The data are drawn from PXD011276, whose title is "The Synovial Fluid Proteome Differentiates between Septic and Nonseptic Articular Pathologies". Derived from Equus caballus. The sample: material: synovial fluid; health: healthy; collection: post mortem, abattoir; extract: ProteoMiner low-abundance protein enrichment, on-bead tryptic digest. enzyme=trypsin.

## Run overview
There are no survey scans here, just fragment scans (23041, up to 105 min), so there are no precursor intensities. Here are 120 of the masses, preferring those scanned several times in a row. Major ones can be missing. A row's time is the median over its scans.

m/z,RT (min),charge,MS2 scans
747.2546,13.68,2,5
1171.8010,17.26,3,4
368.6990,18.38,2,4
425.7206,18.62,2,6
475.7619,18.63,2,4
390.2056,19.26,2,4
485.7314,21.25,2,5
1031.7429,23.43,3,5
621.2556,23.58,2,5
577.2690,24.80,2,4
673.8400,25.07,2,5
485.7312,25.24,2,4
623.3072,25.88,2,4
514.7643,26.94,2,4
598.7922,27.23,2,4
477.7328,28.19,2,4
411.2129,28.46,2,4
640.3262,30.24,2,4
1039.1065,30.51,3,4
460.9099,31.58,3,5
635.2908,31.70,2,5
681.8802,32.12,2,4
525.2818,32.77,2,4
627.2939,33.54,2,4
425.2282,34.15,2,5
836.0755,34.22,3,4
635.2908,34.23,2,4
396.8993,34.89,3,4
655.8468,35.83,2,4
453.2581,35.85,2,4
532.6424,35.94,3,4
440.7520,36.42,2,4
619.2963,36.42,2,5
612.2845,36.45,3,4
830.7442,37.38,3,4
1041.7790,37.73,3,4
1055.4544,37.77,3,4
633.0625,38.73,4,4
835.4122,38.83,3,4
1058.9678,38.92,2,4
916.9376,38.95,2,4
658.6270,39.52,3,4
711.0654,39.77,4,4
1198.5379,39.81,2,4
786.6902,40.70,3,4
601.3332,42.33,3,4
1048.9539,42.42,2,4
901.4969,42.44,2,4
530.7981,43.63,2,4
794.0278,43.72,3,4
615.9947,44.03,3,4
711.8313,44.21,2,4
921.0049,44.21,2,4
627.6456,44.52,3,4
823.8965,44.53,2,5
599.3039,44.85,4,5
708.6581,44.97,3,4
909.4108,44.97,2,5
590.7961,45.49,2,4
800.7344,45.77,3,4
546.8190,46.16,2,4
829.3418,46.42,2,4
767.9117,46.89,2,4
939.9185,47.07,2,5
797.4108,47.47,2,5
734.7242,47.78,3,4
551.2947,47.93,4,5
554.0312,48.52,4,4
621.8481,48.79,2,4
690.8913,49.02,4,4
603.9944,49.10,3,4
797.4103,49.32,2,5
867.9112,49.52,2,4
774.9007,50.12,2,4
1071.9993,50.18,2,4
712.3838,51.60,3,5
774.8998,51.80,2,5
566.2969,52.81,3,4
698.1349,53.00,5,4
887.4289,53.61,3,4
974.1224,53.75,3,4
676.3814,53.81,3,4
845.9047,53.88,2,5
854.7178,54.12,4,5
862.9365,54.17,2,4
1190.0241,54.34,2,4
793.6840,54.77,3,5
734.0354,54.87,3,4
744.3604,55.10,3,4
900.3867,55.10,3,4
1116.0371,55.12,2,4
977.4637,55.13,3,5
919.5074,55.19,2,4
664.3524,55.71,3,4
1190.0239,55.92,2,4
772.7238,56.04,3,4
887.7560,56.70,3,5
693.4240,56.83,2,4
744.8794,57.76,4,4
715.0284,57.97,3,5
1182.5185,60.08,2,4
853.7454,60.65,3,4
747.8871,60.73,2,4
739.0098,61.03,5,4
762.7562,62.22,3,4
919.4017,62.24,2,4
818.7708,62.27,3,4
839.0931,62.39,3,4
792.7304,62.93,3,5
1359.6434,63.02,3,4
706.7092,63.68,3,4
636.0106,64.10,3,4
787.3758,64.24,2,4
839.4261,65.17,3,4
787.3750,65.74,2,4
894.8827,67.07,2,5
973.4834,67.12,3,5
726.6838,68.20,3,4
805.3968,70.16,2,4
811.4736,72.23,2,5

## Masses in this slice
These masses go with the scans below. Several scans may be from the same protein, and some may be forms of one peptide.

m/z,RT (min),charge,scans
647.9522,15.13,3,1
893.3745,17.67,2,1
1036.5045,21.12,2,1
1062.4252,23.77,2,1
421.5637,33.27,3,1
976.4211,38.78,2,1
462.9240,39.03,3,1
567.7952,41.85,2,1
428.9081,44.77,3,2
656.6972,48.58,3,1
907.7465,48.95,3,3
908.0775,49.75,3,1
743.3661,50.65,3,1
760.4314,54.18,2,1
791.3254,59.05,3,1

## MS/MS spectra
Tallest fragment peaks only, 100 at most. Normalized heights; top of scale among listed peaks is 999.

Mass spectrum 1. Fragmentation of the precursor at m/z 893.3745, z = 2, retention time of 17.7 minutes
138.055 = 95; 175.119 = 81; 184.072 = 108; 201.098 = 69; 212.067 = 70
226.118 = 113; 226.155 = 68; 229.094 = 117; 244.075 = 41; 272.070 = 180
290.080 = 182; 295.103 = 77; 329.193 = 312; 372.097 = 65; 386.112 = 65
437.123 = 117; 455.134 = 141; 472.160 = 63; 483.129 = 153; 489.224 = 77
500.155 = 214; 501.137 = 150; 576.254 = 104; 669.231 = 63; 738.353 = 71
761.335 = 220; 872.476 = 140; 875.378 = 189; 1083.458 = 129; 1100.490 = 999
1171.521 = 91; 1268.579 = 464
Peptide: EC(+57.02)NNPAPQNGGASC(+57.02)PGR
Match probability: 99%
Protein: Complement C8 alpha chain (C8A, A0A5F5PQS3)
Peak assignments: {"y(1)": 175.119, "int. NN-CO": 201.098, "int. PQ": 226.118, "int. NN": 229.094, "b(2)-H2O": 272.070, "b(2)": 290.080, "y(3)": 329.193, "b(3)-H2O": 386.112, "y(4)": 489.224, "b(4)-H2O": 500.155, "b(4)-NH3": 501.137, "y(5)": 576.254, "b(6)-NH3": 669.231, "y(8)": 761.335, "y(9)": 875.378, "y(11)-NH3": 1083.458, "y(11)": 1100.490, "y(12)": 1171.521, "y(13)": 1268.579}

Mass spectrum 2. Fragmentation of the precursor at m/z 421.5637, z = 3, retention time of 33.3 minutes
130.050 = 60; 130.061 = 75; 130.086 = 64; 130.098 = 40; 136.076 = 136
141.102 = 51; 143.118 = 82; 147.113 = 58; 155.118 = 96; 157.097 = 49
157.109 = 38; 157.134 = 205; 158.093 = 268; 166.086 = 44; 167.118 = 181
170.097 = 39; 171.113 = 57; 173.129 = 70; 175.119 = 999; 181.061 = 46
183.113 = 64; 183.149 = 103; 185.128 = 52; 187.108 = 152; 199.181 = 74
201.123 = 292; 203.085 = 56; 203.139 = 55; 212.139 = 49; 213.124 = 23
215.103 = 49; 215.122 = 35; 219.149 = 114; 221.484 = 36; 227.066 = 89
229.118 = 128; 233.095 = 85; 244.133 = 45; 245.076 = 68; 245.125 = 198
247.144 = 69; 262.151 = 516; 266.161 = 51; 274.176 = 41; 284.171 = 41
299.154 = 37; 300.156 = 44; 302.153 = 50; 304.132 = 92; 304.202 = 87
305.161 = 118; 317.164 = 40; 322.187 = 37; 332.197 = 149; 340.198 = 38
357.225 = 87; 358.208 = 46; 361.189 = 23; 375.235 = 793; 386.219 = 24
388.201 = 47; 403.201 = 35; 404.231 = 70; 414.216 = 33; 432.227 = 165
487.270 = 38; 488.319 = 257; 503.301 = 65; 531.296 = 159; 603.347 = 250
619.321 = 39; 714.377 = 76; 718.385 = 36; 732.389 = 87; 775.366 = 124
Peptide: KTMAVEDIISR
Match probability: 99%
Protein: Complement C8 alpha chain (C8A, A0A5F5PQS3)
Peak assignments: {"int. AV-CO": 143.118, "y(1)-H2O": 157.109, "y(1)-NH3": 158.093, "int. AV": 171.113, "int. IS-CO": 173.129, "y(1)": 175.119, "int. IS-H2O": 183.113, "int. IS": 201.123, "int. MA": 203.085, "b(2)-H2O": 212.139, "b(2)-NH3": 213.124, "int. ED-H2O": 227.066, "int. VE": 229.118, "int. TM": 233.095, "int. ED": 245.076, "y(2)-NH3": 245.125, "y(2)": 262.151, "int. AVE": 300.156, "int. MAV": 302.153, "int. TMA": 304.132, "y(3)-H2O": 357.225, "y(3)-NH3": 358.208, "b(3)": 361.189, "y(3)": 375.235, "int. TMAV": 403.201, "a(4)": 404.231, "b(4)-H2O": 414.216, "b(4)": 432.227, "y(4)": 488.319, "a(5)": 503.301, "b(5)": 531.296, "y(5)": 603.347, "y(6)-H2O": 714.377, "y(6)": 732.389, "b(7)": 775.366}

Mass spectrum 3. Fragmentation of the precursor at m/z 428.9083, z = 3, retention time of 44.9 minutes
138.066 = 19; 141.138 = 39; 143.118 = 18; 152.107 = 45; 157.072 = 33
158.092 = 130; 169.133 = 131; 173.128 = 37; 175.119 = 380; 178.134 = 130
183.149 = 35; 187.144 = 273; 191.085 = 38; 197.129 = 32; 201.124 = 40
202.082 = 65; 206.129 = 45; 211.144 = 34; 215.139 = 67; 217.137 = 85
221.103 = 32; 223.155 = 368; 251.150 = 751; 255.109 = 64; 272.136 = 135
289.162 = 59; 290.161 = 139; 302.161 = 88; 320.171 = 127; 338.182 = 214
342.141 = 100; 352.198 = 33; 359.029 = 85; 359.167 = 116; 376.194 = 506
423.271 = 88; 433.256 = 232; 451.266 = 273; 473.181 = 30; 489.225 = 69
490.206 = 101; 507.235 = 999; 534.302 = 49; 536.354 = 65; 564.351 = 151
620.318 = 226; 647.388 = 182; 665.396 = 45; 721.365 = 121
Peptide: HLSLLTIMSNR
Match probability: 99%
Protein: Vitamin D-binding protein (GC, F6T0P6)
Peak assignments: {"y(1)-NH3": 158.092, "int. LS-CO": 173.128, "y(1)": 175.119, "int. LT-CO": 187.144, "int. LT-H2O": 197.129, "int. LS": 201.124, "int. SN": 202.082, "int. LT": 215.139, "a(2)": 223.155, "b(2)": 251.150, "y(2)-NH3": 272.136, "y(2)": 289.162, "b(3)-H2O": 320.171, "b(3)": 338.182, "y(3)-NH3": 359.167, "y(3)": 376.194, "a(4)": 423.271, "b(4)-H2O": 433.256, "b(4)": 451.266, "y(4)-H2O": 489.225, "y(4)-NH3": 490.206, "y(4)": 507.235, "a(5)": 536.354, "b(5)": 564.351, "y(5)": 620.318, "b(6)-H2O": 647.388, "b(6)": 665.396, "y(6)": 721.365}

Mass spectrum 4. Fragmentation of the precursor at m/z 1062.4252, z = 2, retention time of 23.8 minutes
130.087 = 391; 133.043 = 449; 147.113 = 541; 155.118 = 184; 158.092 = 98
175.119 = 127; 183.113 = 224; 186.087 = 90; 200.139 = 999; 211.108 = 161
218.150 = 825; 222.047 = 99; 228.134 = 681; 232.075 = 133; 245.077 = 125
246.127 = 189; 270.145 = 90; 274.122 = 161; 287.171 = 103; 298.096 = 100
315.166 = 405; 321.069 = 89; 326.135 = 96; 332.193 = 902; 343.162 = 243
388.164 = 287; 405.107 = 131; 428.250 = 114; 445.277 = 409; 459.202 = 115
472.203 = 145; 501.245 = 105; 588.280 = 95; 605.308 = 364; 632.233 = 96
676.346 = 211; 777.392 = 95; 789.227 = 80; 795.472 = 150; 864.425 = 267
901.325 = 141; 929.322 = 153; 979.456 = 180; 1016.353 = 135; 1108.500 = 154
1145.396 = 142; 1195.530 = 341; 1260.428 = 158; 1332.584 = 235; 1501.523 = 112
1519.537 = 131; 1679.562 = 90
Peptide: NLDEC(+57.02)C(+57.02)HSEDSTAC(+57.02)LNAK
Match probability: 99%
Protein: Vitamin D-binding protein (GC, F6T0P6)
Peak assignments: {"y(1)-NH3": 130.087, "Imm-C(cam)": 133.043, "y(1)": 147.113, "int. NA-CO": 158.092, "int. NA": 186.087, "a(2)": 200.139, "b(2)-NH3": 211.108, "y(2)": 218.150, "b(2)": 228.134, "int. AC(+57.02)": 232.075, "int. DE": 245.077, "int. C(+57.02)L-CO": 246.127, "int. C(+57.02)L": 274.122, "int. C(+57.02)H": 298.096, "a(3)": 315.166, "int. C(+57.02)C(+57.02)": 321.069, "b(3)-NH3": 326.135, "y(3)": 332.193, "b(3)": 343.162, "int. C(+57.02)LN": 388.164, "int. DEC(+57.02)": 405.107, "y(4)-NH3": 428.250, "y(4)": 445.277, "int. AC(+57.02)LN": 459.202, "b(4)": 472.203, "y(5)-NH3": 588.280, "y(5)": 605.308, "b(5)": 632.233, "y(6)": 676.346, "y(7)": 777.392, "y(8)": 864.425, "a(7)": 901.325, "b(7)": 929.322, "y(9)": 979.456, "b(8)": 1016.353, "y(10)": 1108.500, "b(9)": 1145.396, "y(11)": 1195.530, "b(10)": 1260.428, "y(12)": 1332.584, "b(13)-H2O": 1501.523, "b(13)": 1519.537, "b(14)": 1679.562}

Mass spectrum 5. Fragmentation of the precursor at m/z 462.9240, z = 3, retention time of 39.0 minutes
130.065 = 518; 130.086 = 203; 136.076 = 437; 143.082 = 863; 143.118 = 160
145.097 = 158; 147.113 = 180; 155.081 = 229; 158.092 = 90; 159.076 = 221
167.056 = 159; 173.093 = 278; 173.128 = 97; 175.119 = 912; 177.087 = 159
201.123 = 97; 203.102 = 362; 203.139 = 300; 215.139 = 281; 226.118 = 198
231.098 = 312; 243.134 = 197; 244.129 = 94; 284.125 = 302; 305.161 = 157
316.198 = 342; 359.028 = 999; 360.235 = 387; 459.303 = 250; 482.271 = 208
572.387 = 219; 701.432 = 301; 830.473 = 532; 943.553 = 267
Peptide: AAATELEELVGKR
Match probability: 98%
Protein: Vitamin D-binding protein (GC, F6T0P6)
Peak assignments: {"b(2)": 143.082, "y(1)-NH3": 158.092, "y(1)": 175.119, "int. AAT-H2O": 226.118, "int. AAT": 244.129, "y(3)": 360.235, "y(4)": 459.303, "y(5)": 572.387, "y(6)": 701.432, "y(7)": 830.473, "y(8)": 943.553}

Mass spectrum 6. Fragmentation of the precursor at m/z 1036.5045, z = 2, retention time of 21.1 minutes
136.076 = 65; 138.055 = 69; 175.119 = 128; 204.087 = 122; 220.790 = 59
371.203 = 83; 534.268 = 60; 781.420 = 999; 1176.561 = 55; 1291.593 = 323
Peptide: QKC(+57.02)KEM(+15.99)NADAVFAFQLR
Match probability: 60%
Lower-ranked matches: anything else - 40%
Protein: 3'-phosphoadenosine 5'-phosphosulfate synthase 2 (PAPSS2, A0A3Q2HJZ9), if the peptide is right
Peak assignments: {"y(1)": 175.119, "y(6)": 781.420, "b(11)": 1291.593}

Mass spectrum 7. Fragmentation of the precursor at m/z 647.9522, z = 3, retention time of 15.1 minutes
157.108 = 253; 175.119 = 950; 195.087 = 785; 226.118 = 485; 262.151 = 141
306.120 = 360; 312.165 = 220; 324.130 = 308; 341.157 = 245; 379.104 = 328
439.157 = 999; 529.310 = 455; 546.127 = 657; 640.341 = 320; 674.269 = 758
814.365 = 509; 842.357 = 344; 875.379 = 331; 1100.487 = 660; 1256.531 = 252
Compared with scan 1, the neutral mass is about 156.10 Da heavier. Shared peaks include scan 1's y(1), y(9) and y(11).
Peptide: REC(+57.02)NNPAPQNGGASC(+57.02)PGR
Match probability: 60%
Lower-ranked matches: anything else - 40%
Protein: Complement C8 alpha chain (C8A, A0A5F5PQS3), if the peptide is right
Peak assignments: {"y(1)-H2O": 157.108, "y(1)": 175.119, "y(3)-NH3": 312.165, "b(5)": 674.269, "a(7)": 814.365, "b(7)": 842.357, "y(9)": 875.379, "y(11)": 1100.487}

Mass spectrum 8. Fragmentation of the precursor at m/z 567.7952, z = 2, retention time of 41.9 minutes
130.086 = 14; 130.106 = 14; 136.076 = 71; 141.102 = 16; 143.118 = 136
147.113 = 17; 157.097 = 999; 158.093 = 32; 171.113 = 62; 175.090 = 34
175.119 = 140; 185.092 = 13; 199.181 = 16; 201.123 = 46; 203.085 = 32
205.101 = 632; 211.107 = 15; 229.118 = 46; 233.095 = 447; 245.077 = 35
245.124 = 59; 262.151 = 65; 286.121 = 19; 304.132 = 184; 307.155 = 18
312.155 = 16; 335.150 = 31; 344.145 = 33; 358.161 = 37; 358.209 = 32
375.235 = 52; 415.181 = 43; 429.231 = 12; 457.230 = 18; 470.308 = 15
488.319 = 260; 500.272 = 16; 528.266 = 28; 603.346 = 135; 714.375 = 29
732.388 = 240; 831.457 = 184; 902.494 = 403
Against scan 2, the neutral mass is about 128.09 Da lighter. Shared peaks include that scan's y(1), y(2), y(3), y(4), y(5) and y(6). Shifted by that mass: that scan's b(3) to 233.095 (b(2) here), b(4) to 304.132 (b(3) here).
Peptide: TMAVEDIISR
Match probability: 99%
Protein: Complement C8 alpha chain (C8A, A0A5F5PQS3)
Peak assignments: {"int. AV-CO": 143.118, "y(1)-NH3": 158.093, "int. AV": 171.113, "int. MA-CO": 175.090, "y(1)": 175.119, "int. IS": 201.123, "int. MA": 203.085, "a(2)": 205.101, "int. VE-H2O": 211.107, "int. VE": 229.118, "b(2)": 233.095, "int. ED": 245.077, "y(2)-NH3": 245.124, "y(2)": 262.151, "b(3)-H2O": 286.121, "b(3)": 304.132, "int. VED": 344.145, "int. EDI": 358.161, "y(3)-NH3": 358.209, "y(3)": 375.235, "int. AVED": 415.181, "int. DIIS": 429.231, "int. VEDI": 457.230, "y(4)-H2O": 470.308, "y(4)": 488.319, "y(5)": 603.346, "y(6)-H2O": 714.375, "y(6)": 732.388, "y(7)": 831.457, "y(8)": 902.494}

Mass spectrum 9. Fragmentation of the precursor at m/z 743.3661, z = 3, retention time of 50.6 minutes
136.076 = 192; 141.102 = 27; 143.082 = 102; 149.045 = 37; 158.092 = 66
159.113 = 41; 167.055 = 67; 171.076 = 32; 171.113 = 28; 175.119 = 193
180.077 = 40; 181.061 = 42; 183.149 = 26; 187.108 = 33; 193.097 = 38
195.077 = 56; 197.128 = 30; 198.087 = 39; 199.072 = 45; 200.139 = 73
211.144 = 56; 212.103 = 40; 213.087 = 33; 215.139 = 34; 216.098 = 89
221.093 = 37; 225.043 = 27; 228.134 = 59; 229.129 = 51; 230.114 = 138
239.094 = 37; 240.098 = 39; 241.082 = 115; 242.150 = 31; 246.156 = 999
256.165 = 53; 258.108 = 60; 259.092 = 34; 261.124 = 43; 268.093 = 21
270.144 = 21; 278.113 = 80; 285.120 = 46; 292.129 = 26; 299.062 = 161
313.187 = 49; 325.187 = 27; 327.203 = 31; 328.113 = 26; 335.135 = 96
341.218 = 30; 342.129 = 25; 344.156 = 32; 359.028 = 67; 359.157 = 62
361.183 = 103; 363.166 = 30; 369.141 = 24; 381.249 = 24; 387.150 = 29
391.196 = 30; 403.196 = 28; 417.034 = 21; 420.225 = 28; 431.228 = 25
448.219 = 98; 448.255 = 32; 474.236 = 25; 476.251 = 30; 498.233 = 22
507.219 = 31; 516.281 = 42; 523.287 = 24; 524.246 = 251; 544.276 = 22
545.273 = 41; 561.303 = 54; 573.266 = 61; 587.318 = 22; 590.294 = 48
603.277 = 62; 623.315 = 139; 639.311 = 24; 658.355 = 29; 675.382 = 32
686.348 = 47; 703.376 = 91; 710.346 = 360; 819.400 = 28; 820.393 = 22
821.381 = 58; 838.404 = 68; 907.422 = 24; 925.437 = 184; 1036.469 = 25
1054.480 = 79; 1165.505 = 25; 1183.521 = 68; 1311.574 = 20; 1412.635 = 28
Peptide: AALGYNILTQEESQSVYDAR
Match probability: 99%
Protein: Complement C8 alpha chain (C8A, A0A5F5PQS3)
Peak assignments: {"Imm-Y": 136.076, "b(2)": 143.082, "y(1)-NH3": 158.092, "int. SV-CO": 159.113, "int. LG": 171.113, "y(1)": 175.119, "int. SV": 187.108, "int. GY-CO": 193.097, "int. LT-H2O": 197.128, "int. SQ-H2O": 198.087, "int. NI-CO": 200.139, "int. TQ-H2O": 212.103, "int. LT": 215.139, "int. SQ": 216.098, "int. GY": 221.093, "int. NI": 228.134, "y(2)-NH3": 229.129, "int. TQ": 230.114, "int. QE-H2O": 240.098, "int. EE-H2O": 241.082, "int. ALG": 242.150, "y(2)": 246.156, "b(3)": 256.165, "int. QE": 258.108, "int. EE": 259.092, "int. YN": 278.113, "b(4)": 313.187, "int. GYN": 335.135, "int. NIL": 341.218, "y(3)-NH3": 344.156, "int. TQE": 359.157, "y(3)": 361.183, "int. QEE-H2O": 369.141, "int. QEE": 387.150, "int. YNI": 391.196, "int. LGYN": 448.219, "a(5)": 448.255, "b(5)": 476.251, "y(4)-NH3": 507.219, "y(4)": 524.246, "b(6)-NH3": 573.266, "b(6)": 590.294, "y(5)": 623.315, "a(7)": 675.382, "b(7)-NH3": 686.348, "b(7)": 703.376, "y(6)": 710.346, "y(7)-H2O": 820.393, "y(7)-NH3": 821.381, "y(7)": 838.404, "y(8)-H2O": 907.422, "y(8)": 925.437, "y(9)-H2O": 1036.469, "y(9)": 1054.480, "y(10)-H2O": 1165.505, "y(10)": 1183.521, "y(11)": 1311.574, "y(12)": 1412.635}

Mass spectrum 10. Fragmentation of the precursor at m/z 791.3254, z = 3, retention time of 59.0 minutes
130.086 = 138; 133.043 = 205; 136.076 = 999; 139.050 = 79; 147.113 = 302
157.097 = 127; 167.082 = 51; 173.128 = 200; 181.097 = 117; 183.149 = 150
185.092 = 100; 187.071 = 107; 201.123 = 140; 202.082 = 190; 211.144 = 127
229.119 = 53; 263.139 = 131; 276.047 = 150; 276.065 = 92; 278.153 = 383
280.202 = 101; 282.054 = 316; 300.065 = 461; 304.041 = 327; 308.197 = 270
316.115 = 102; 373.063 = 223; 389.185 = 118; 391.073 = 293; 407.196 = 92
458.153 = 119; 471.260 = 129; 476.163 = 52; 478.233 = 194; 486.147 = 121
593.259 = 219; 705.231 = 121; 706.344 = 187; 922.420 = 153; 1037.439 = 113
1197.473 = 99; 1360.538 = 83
Peptide: C(+39.99)C(+57.02)SINSPPLYC(+57.02)DSEIDAEMK
Match probability: 90%
Protein: Vitamin D-binding protein (GC, F6T0P6)
Peak assignments: {"y(1)-NH3": 130.086, "Imm-C(cam)": 133.043, "Imm-Y": 136.076, "y(1)": 147.113, "int. SP-CO": 157.097, "int. SP-H2O": 167.082, "int. SI-CO": 173.128, "int. PL-CO": 183.149, "int. SP": 185.092, "int. DA": 187.071, "int. SI": 201.123, "int. NS": 202.082, "int. PL": 211.144, "int. ID": 229.119, "a(2)": 276.047, "int. C(+57.02)D": 276.065, "y(2)": 278.153, "b(2)": 304.041, "int. PPL": 308.197, "int. DAE": 316.115, "b(3)-H2O": 373.063, "y(3)-H2O": 389.185, "b(3)": 391.073, "y(3)": 407.196, "int. PPLY": 471.260, "y(4)": 478.233, "b(4)-H2O": 486.147, "y(5)": 593.259, "b(6)": 705.231, "y(6)": 706.344, "y(8)": 922.420, "y(9)": 1037.439, "y(10)": 1197.473, "y(11)": 1360.538}

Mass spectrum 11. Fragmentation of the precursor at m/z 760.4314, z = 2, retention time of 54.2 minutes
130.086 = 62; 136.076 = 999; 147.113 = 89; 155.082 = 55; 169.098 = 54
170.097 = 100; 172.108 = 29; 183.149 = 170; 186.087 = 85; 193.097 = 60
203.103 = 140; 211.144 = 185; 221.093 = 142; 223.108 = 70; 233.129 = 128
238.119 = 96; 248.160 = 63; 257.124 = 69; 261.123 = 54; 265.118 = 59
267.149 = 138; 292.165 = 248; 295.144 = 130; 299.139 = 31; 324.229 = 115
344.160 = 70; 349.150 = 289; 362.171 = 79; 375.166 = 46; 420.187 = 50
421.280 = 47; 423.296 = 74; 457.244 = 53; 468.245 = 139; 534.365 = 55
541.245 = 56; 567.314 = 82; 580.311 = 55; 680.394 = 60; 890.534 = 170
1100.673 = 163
Peptide: YGQAPLPLLVGYTK
Match probability: 99%
Protein: Vitamin D-binding protein (GC, F6T0P6)
Peak assignments: {"y(1)-NH3": 130.086, "Imm-Y": 136.076, "y(1)": 147.113, "int. AP": 169.098, "int. PL-CO": 183.149, "int. GQ": 186.087, "a(2)": 193.097, "int. PL": 211.144, "b(2)": 221.093, "y(2)": 248.160, "int. GQA": 257.124, "int. YT": 265.118, "int. LPL": 324.229, "b(3)": 349.150, "b(4)": 420.187, "int. PLPL": 421.280, "int. PLLV": 423.296, "y(4)": 468.245, "int. PLPLL": 534.365, "y(5)": 567.314, "y(6)": 680.394, "y(8)": 890.534, "y(10)": 1100.673}

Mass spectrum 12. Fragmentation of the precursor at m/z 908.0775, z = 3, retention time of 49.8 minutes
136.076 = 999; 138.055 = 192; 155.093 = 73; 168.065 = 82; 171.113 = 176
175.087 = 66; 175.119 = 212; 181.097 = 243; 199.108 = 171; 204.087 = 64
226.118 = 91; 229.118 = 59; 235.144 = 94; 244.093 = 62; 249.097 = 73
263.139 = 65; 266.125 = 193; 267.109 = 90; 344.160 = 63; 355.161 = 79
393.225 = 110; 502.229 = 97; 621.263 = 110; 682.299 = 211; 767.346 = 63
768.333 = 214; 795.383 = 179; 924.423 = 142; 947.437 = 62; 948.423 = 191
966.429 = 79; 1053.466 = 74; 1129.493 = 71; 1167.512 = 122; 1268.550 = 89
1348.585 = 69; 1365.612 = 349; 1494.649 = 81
Peptide: HQPQ(+0.98)EFPTYVEPTNEEIC(+57.02)EAFR
Match probability: 75%
Lower-ranked matches: HQ(+0.98)PQEFPTYVEPTNEEIC(+57.02)EAFR - 20%
Protein: Vitamin D-binding protein (GC, F6T0P6)
Peak assignments under the best match: {"Imm-Y": 136.076, "int. PT-CO": 171.113, "y(1)": 175.119, "int. PT-H2O": 181.097, "int. PT": 199.108, "int. QP": 226.118, "int. VE": 229.118, "int. YV-CO": 235.144, "int. NE": 244.093, "b(2)-NH3": 249.097, "int. YV": 263.139, "b(2)": 266.125, "int. QPQ(+0.98)": 355.161, "y(3)": 393.225, "b(5)": 621.263, "y(5)": 682.299, "b(6)": 768.333, "y(6)": 795.383, "y(7)": 924.423, "b(8)-H2O": 948.423, "b(8)": 966.429, "y(8)": 1053.466, "b(9)": 1129.493, "y(9)": 1167.512, "y(10)": 1268.550, "y(11)-NH3": 1348.585, "y(11)": 1365.612, "y(12)": 1494.649}

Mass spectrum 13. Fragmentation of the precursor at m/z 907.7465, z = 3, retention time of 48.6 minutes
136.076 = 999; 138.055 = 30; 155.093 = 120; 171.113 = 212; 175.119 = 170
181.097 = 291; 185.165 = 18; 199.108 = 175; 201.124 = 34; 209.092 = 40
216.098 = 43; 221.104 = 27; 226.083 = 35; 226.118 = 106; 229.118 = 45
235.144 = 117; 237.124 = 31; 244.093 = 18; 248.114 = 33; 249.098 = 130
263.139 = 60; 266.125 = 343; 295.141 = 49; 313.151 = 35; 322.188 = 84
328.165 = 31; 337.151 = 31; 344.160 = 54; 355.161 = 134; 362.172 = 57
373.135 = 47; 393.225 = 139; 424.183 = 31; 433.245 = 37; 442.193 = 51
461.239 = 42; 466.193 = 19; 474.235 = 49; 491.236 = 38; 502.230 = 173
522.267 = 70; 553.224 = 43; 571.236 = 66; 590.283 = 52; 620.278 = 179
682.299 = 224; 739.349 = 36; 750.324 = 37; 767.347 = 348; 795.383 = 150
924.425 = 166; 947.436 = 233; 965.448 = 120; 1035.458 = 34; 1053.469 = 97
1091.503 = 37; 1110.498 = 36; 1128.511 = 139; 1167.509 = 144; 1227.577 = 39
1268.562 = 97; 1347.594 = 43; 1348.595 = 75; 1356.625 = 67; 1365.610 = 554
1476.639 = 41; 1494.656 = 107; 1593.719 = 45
Peptide: HQPQEFPTYVEPTNEEIC(+57.02)EAFR
Match probability: 99%
Protein: Vitamin D-binding protein (GC, F6T0P6)
Peak assignments: {"Imm-Y": 136.076, "int. PT-CO": 171.113, "y(1)": 175.119, "int. PT-H2O": 181.097, "int. PT": 199.108, "int. VE-CO": 201.124, "int. TN": 216.098, "int. NE-H2O": 226.083, "int. QP": 226.118, "int. VE": 229.118, "int. YV-CO": 235.144, "int. NE": 244.093, "b(2)-H2O": 248.114, "b(2)-NH3": 249.098, "int. YV": 263.139, "b(2)": 266.125, "int. PTN-H2O": 295.141, "int. PTN": 313.151, "y(2)": 322.188, "int. PQE-H2O": 337.151, "int. PTY-H2O": 344.160, "int. PQE": 355.161, "int. PTY": 362.172, "int. NEE": 373.135, "y(3)": 393.225, "int. EPTN": 442.193, "int. PTYV": 461.239, "b(4)": 491.236, "int. PQEF": 502.230, "y(4)": 522.267, "int. PTNEE": 571.236, "int. PTYVE": 590.283, "b(5)": 620.278, "y(5)": 682.299, "a(6)": 739.349, "b(6)-NH3": 750.324, "b(6)": 767.347, "y(6)": 795.383, "y(7)": 924.425, "b(8)-H2O": 947.436, "b(8)": 965.448, "y(8)-H2O": 1035.458, "y(8)": 1053.469, "b(9)-H2O": 1110.498, "b(9)": 1128.511, "y(9)": 1167.509, "b(10)": 1227.577, "y(10)": 1268.562, "y(11)-H2O": 1347.594, "y(11)-NH3": 1348.595, "b(11)": 1356.625, "y(11)": 1365.610, "y(12)-H2O": 1476.639, "y(12)": 1494.656, "y(13)": 1593.719}

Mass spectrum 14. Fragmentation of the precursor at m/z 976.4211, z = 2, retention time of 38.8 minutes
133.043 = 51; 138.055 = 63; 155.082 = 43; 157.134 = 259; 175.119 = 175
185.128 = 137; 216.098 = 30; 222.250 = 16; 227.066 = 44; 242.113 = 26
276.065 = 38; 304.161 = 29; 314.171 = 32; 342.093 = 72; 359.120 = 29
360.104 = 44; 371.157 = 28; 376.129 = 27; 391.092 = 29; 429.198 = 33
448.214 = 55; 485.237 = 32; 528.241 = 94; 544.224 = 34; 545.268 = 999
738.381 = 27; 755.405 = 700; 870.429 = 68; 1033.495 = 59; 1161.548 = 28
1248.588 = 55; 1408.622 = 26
Peptide: AIEDDC(+57.02)SQYDPIPGSER
Match probability: 99%
Protein: Complement C8 alpha chain (C8A, A0A5F5PQS3)
Peak assignments: {"Imm-C(cam)": 133.043, "int. PG": 155.082, "a(2)": 157.134, "y(1)": 175.119, "b(2)": 185.128, "int. SQ": 216.098, "int. PGS": 242.113, "int. DC(+57.02)": 276.065, "y(2)": 304.161, "b(3)": 314.171, "int. EDD-H2O": 342.093, "int. EDD": 360.104, "int. PGSE": 371.157, "int. C(+57.02)SQ": 376.129, "int. DDC(+57.02)": 391.092, "b(4)": 429.198, "y(4)": 448.214, "y(5)-NH3": 528.241, "b(5)": 544.224, "y(5)": 545.268, "y(7)-NH3": 738.381, "y(7)": 755.405, "y(8)": 870.429, "y(9)": 1033.495, "y(10)": 1161.548, "y(11)": 1248.588, "y(12)": 1408.622}

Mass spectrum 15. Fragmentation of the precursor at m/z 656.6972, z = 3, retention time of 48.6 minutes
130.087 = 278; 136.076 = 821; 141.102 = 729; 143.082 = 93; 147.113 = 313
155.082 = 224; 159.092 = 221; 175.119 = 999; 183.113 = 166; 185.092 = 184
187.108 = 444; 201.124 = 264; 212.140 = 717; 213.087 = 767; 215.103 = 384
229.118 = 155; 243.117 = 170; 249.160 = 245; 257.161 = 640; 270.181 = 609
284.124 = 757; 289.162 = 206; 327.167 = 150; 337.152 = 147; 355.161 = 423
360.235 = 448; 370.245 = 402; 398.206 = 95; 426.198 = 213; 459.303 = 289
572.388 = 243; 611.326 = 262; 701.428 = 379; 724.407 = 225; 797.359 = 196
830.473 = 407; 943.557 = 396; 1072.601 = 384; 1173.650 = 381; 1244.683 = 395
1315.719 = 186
Relative to scan 5, the neutral mass is about 581.32 Da heavier. Recurring here: scan 5's y(1), y(3), y(4), y(5), y(6), y(7) and y(8).
Peptide: (+57.02)-AKLPDAAATELEELVGKR
Match probability: 75%
Lower-ranked matches: anything else - 25%
Protein: Vitamin D-binding protein (GC, F6T0P6), if the peptide is right
Peak assignments: {"y(1)": 175.119, "b(2)": 257.161, "int. LVG": 270.181, "int. PDA": 284.124, "int. PDAA": 355.161, "y(3)": 360.235, "b(3)": 370.245, "int. PDAAA": 426.198, "y(4)": 459.303, "y(5)": 572.388, "y(6)": 701.428, "y(7)": 830.473, "y(8)": 943.557, "y(9)": 1072.601, "y(10)": 1173.650, "y(11)": 1244.683, "y(12)": 1315.719}

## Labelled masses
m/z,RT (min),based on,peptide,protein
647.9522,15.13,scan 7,REC(+57.02)NNPAPQNGGASC(+57.02)PGR (uncertain),"C8A, if the peptide is right"
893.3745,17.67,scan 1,EC(+57.02)NNPAPQNGGASC(+57.02)PGR,C8A
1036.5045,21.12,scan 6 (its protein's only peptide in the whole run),QKC(+57.02)KEM(+15.99)NADAVFAFQLR (uncertain),"PAPSS2, if the peptide is right (rests on one peptide)"
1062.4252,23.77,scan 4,NLDEC(+57.02)C(+57.02)HSEDSTAC(+57.02)LNAK,Vitamin D-binding protein (F6T0P6)
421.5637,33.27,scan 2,KTMAVEDIISR,C8A
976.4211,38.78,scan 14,AIEDDC(+57.02)SQYDPIPGSER,C8A
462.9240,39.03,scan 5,AAATELEELVGKR,Vitamin D-binding protein (F6T0P6)
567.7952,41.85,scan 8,TMAVEDIISR,C8A
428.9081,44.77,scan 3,HLSLLTIMSNR,Vitamin D-binding protein (F6T0P6)
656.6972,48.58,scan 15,(+57.02)-AKLPDAAATELEELVGKR (uncertain),"Vitamin D-binding protein (F6T0P6), if the peptide is right"
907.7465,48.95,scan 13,HQPQEFPTYVEPTNEEIC(+57.02)EAFR,Vitamin D-binding protein (F6T0P6)
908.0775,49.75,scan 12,HQPQ(+0.98)EFPTYVEPTNEEIC(+57.02)EAFR (site uncertain),Vitamin D-binding protein (F6T0P6)
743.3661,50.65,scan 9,AALGYNILTQEESQSVYDAR,C8A
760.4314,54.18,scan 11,YGQAPLPLLVGYTK,Vitamin D-binding protein (F6T0P6)
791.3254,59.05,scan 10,C(+39.99)C(+57.02)SINSPPLYC(+57.02)DSEIDAEMK,Vitamin D-binding protein (F6T0P6)

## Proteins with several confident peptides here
- Scans 1, 2, 8, 9 and 14: 5 peptides of Complement C8 alpha chain (C8A, A0A5F5PQS3). These scans cover residues 138-174, 417-427 and 566-582 of its 589 residues. Scan 7 may belong here too.
- Scans 3, 4, 5, 10, 11, 12 and 13: 6 peptides of Vitamin D-binding protein (GC, F6T0P6). These scans cover residues 142-163, 181-194, 222-232, 385-402, 447-459 and 466-485 of its 488 residues. Scan 15 may belong here too.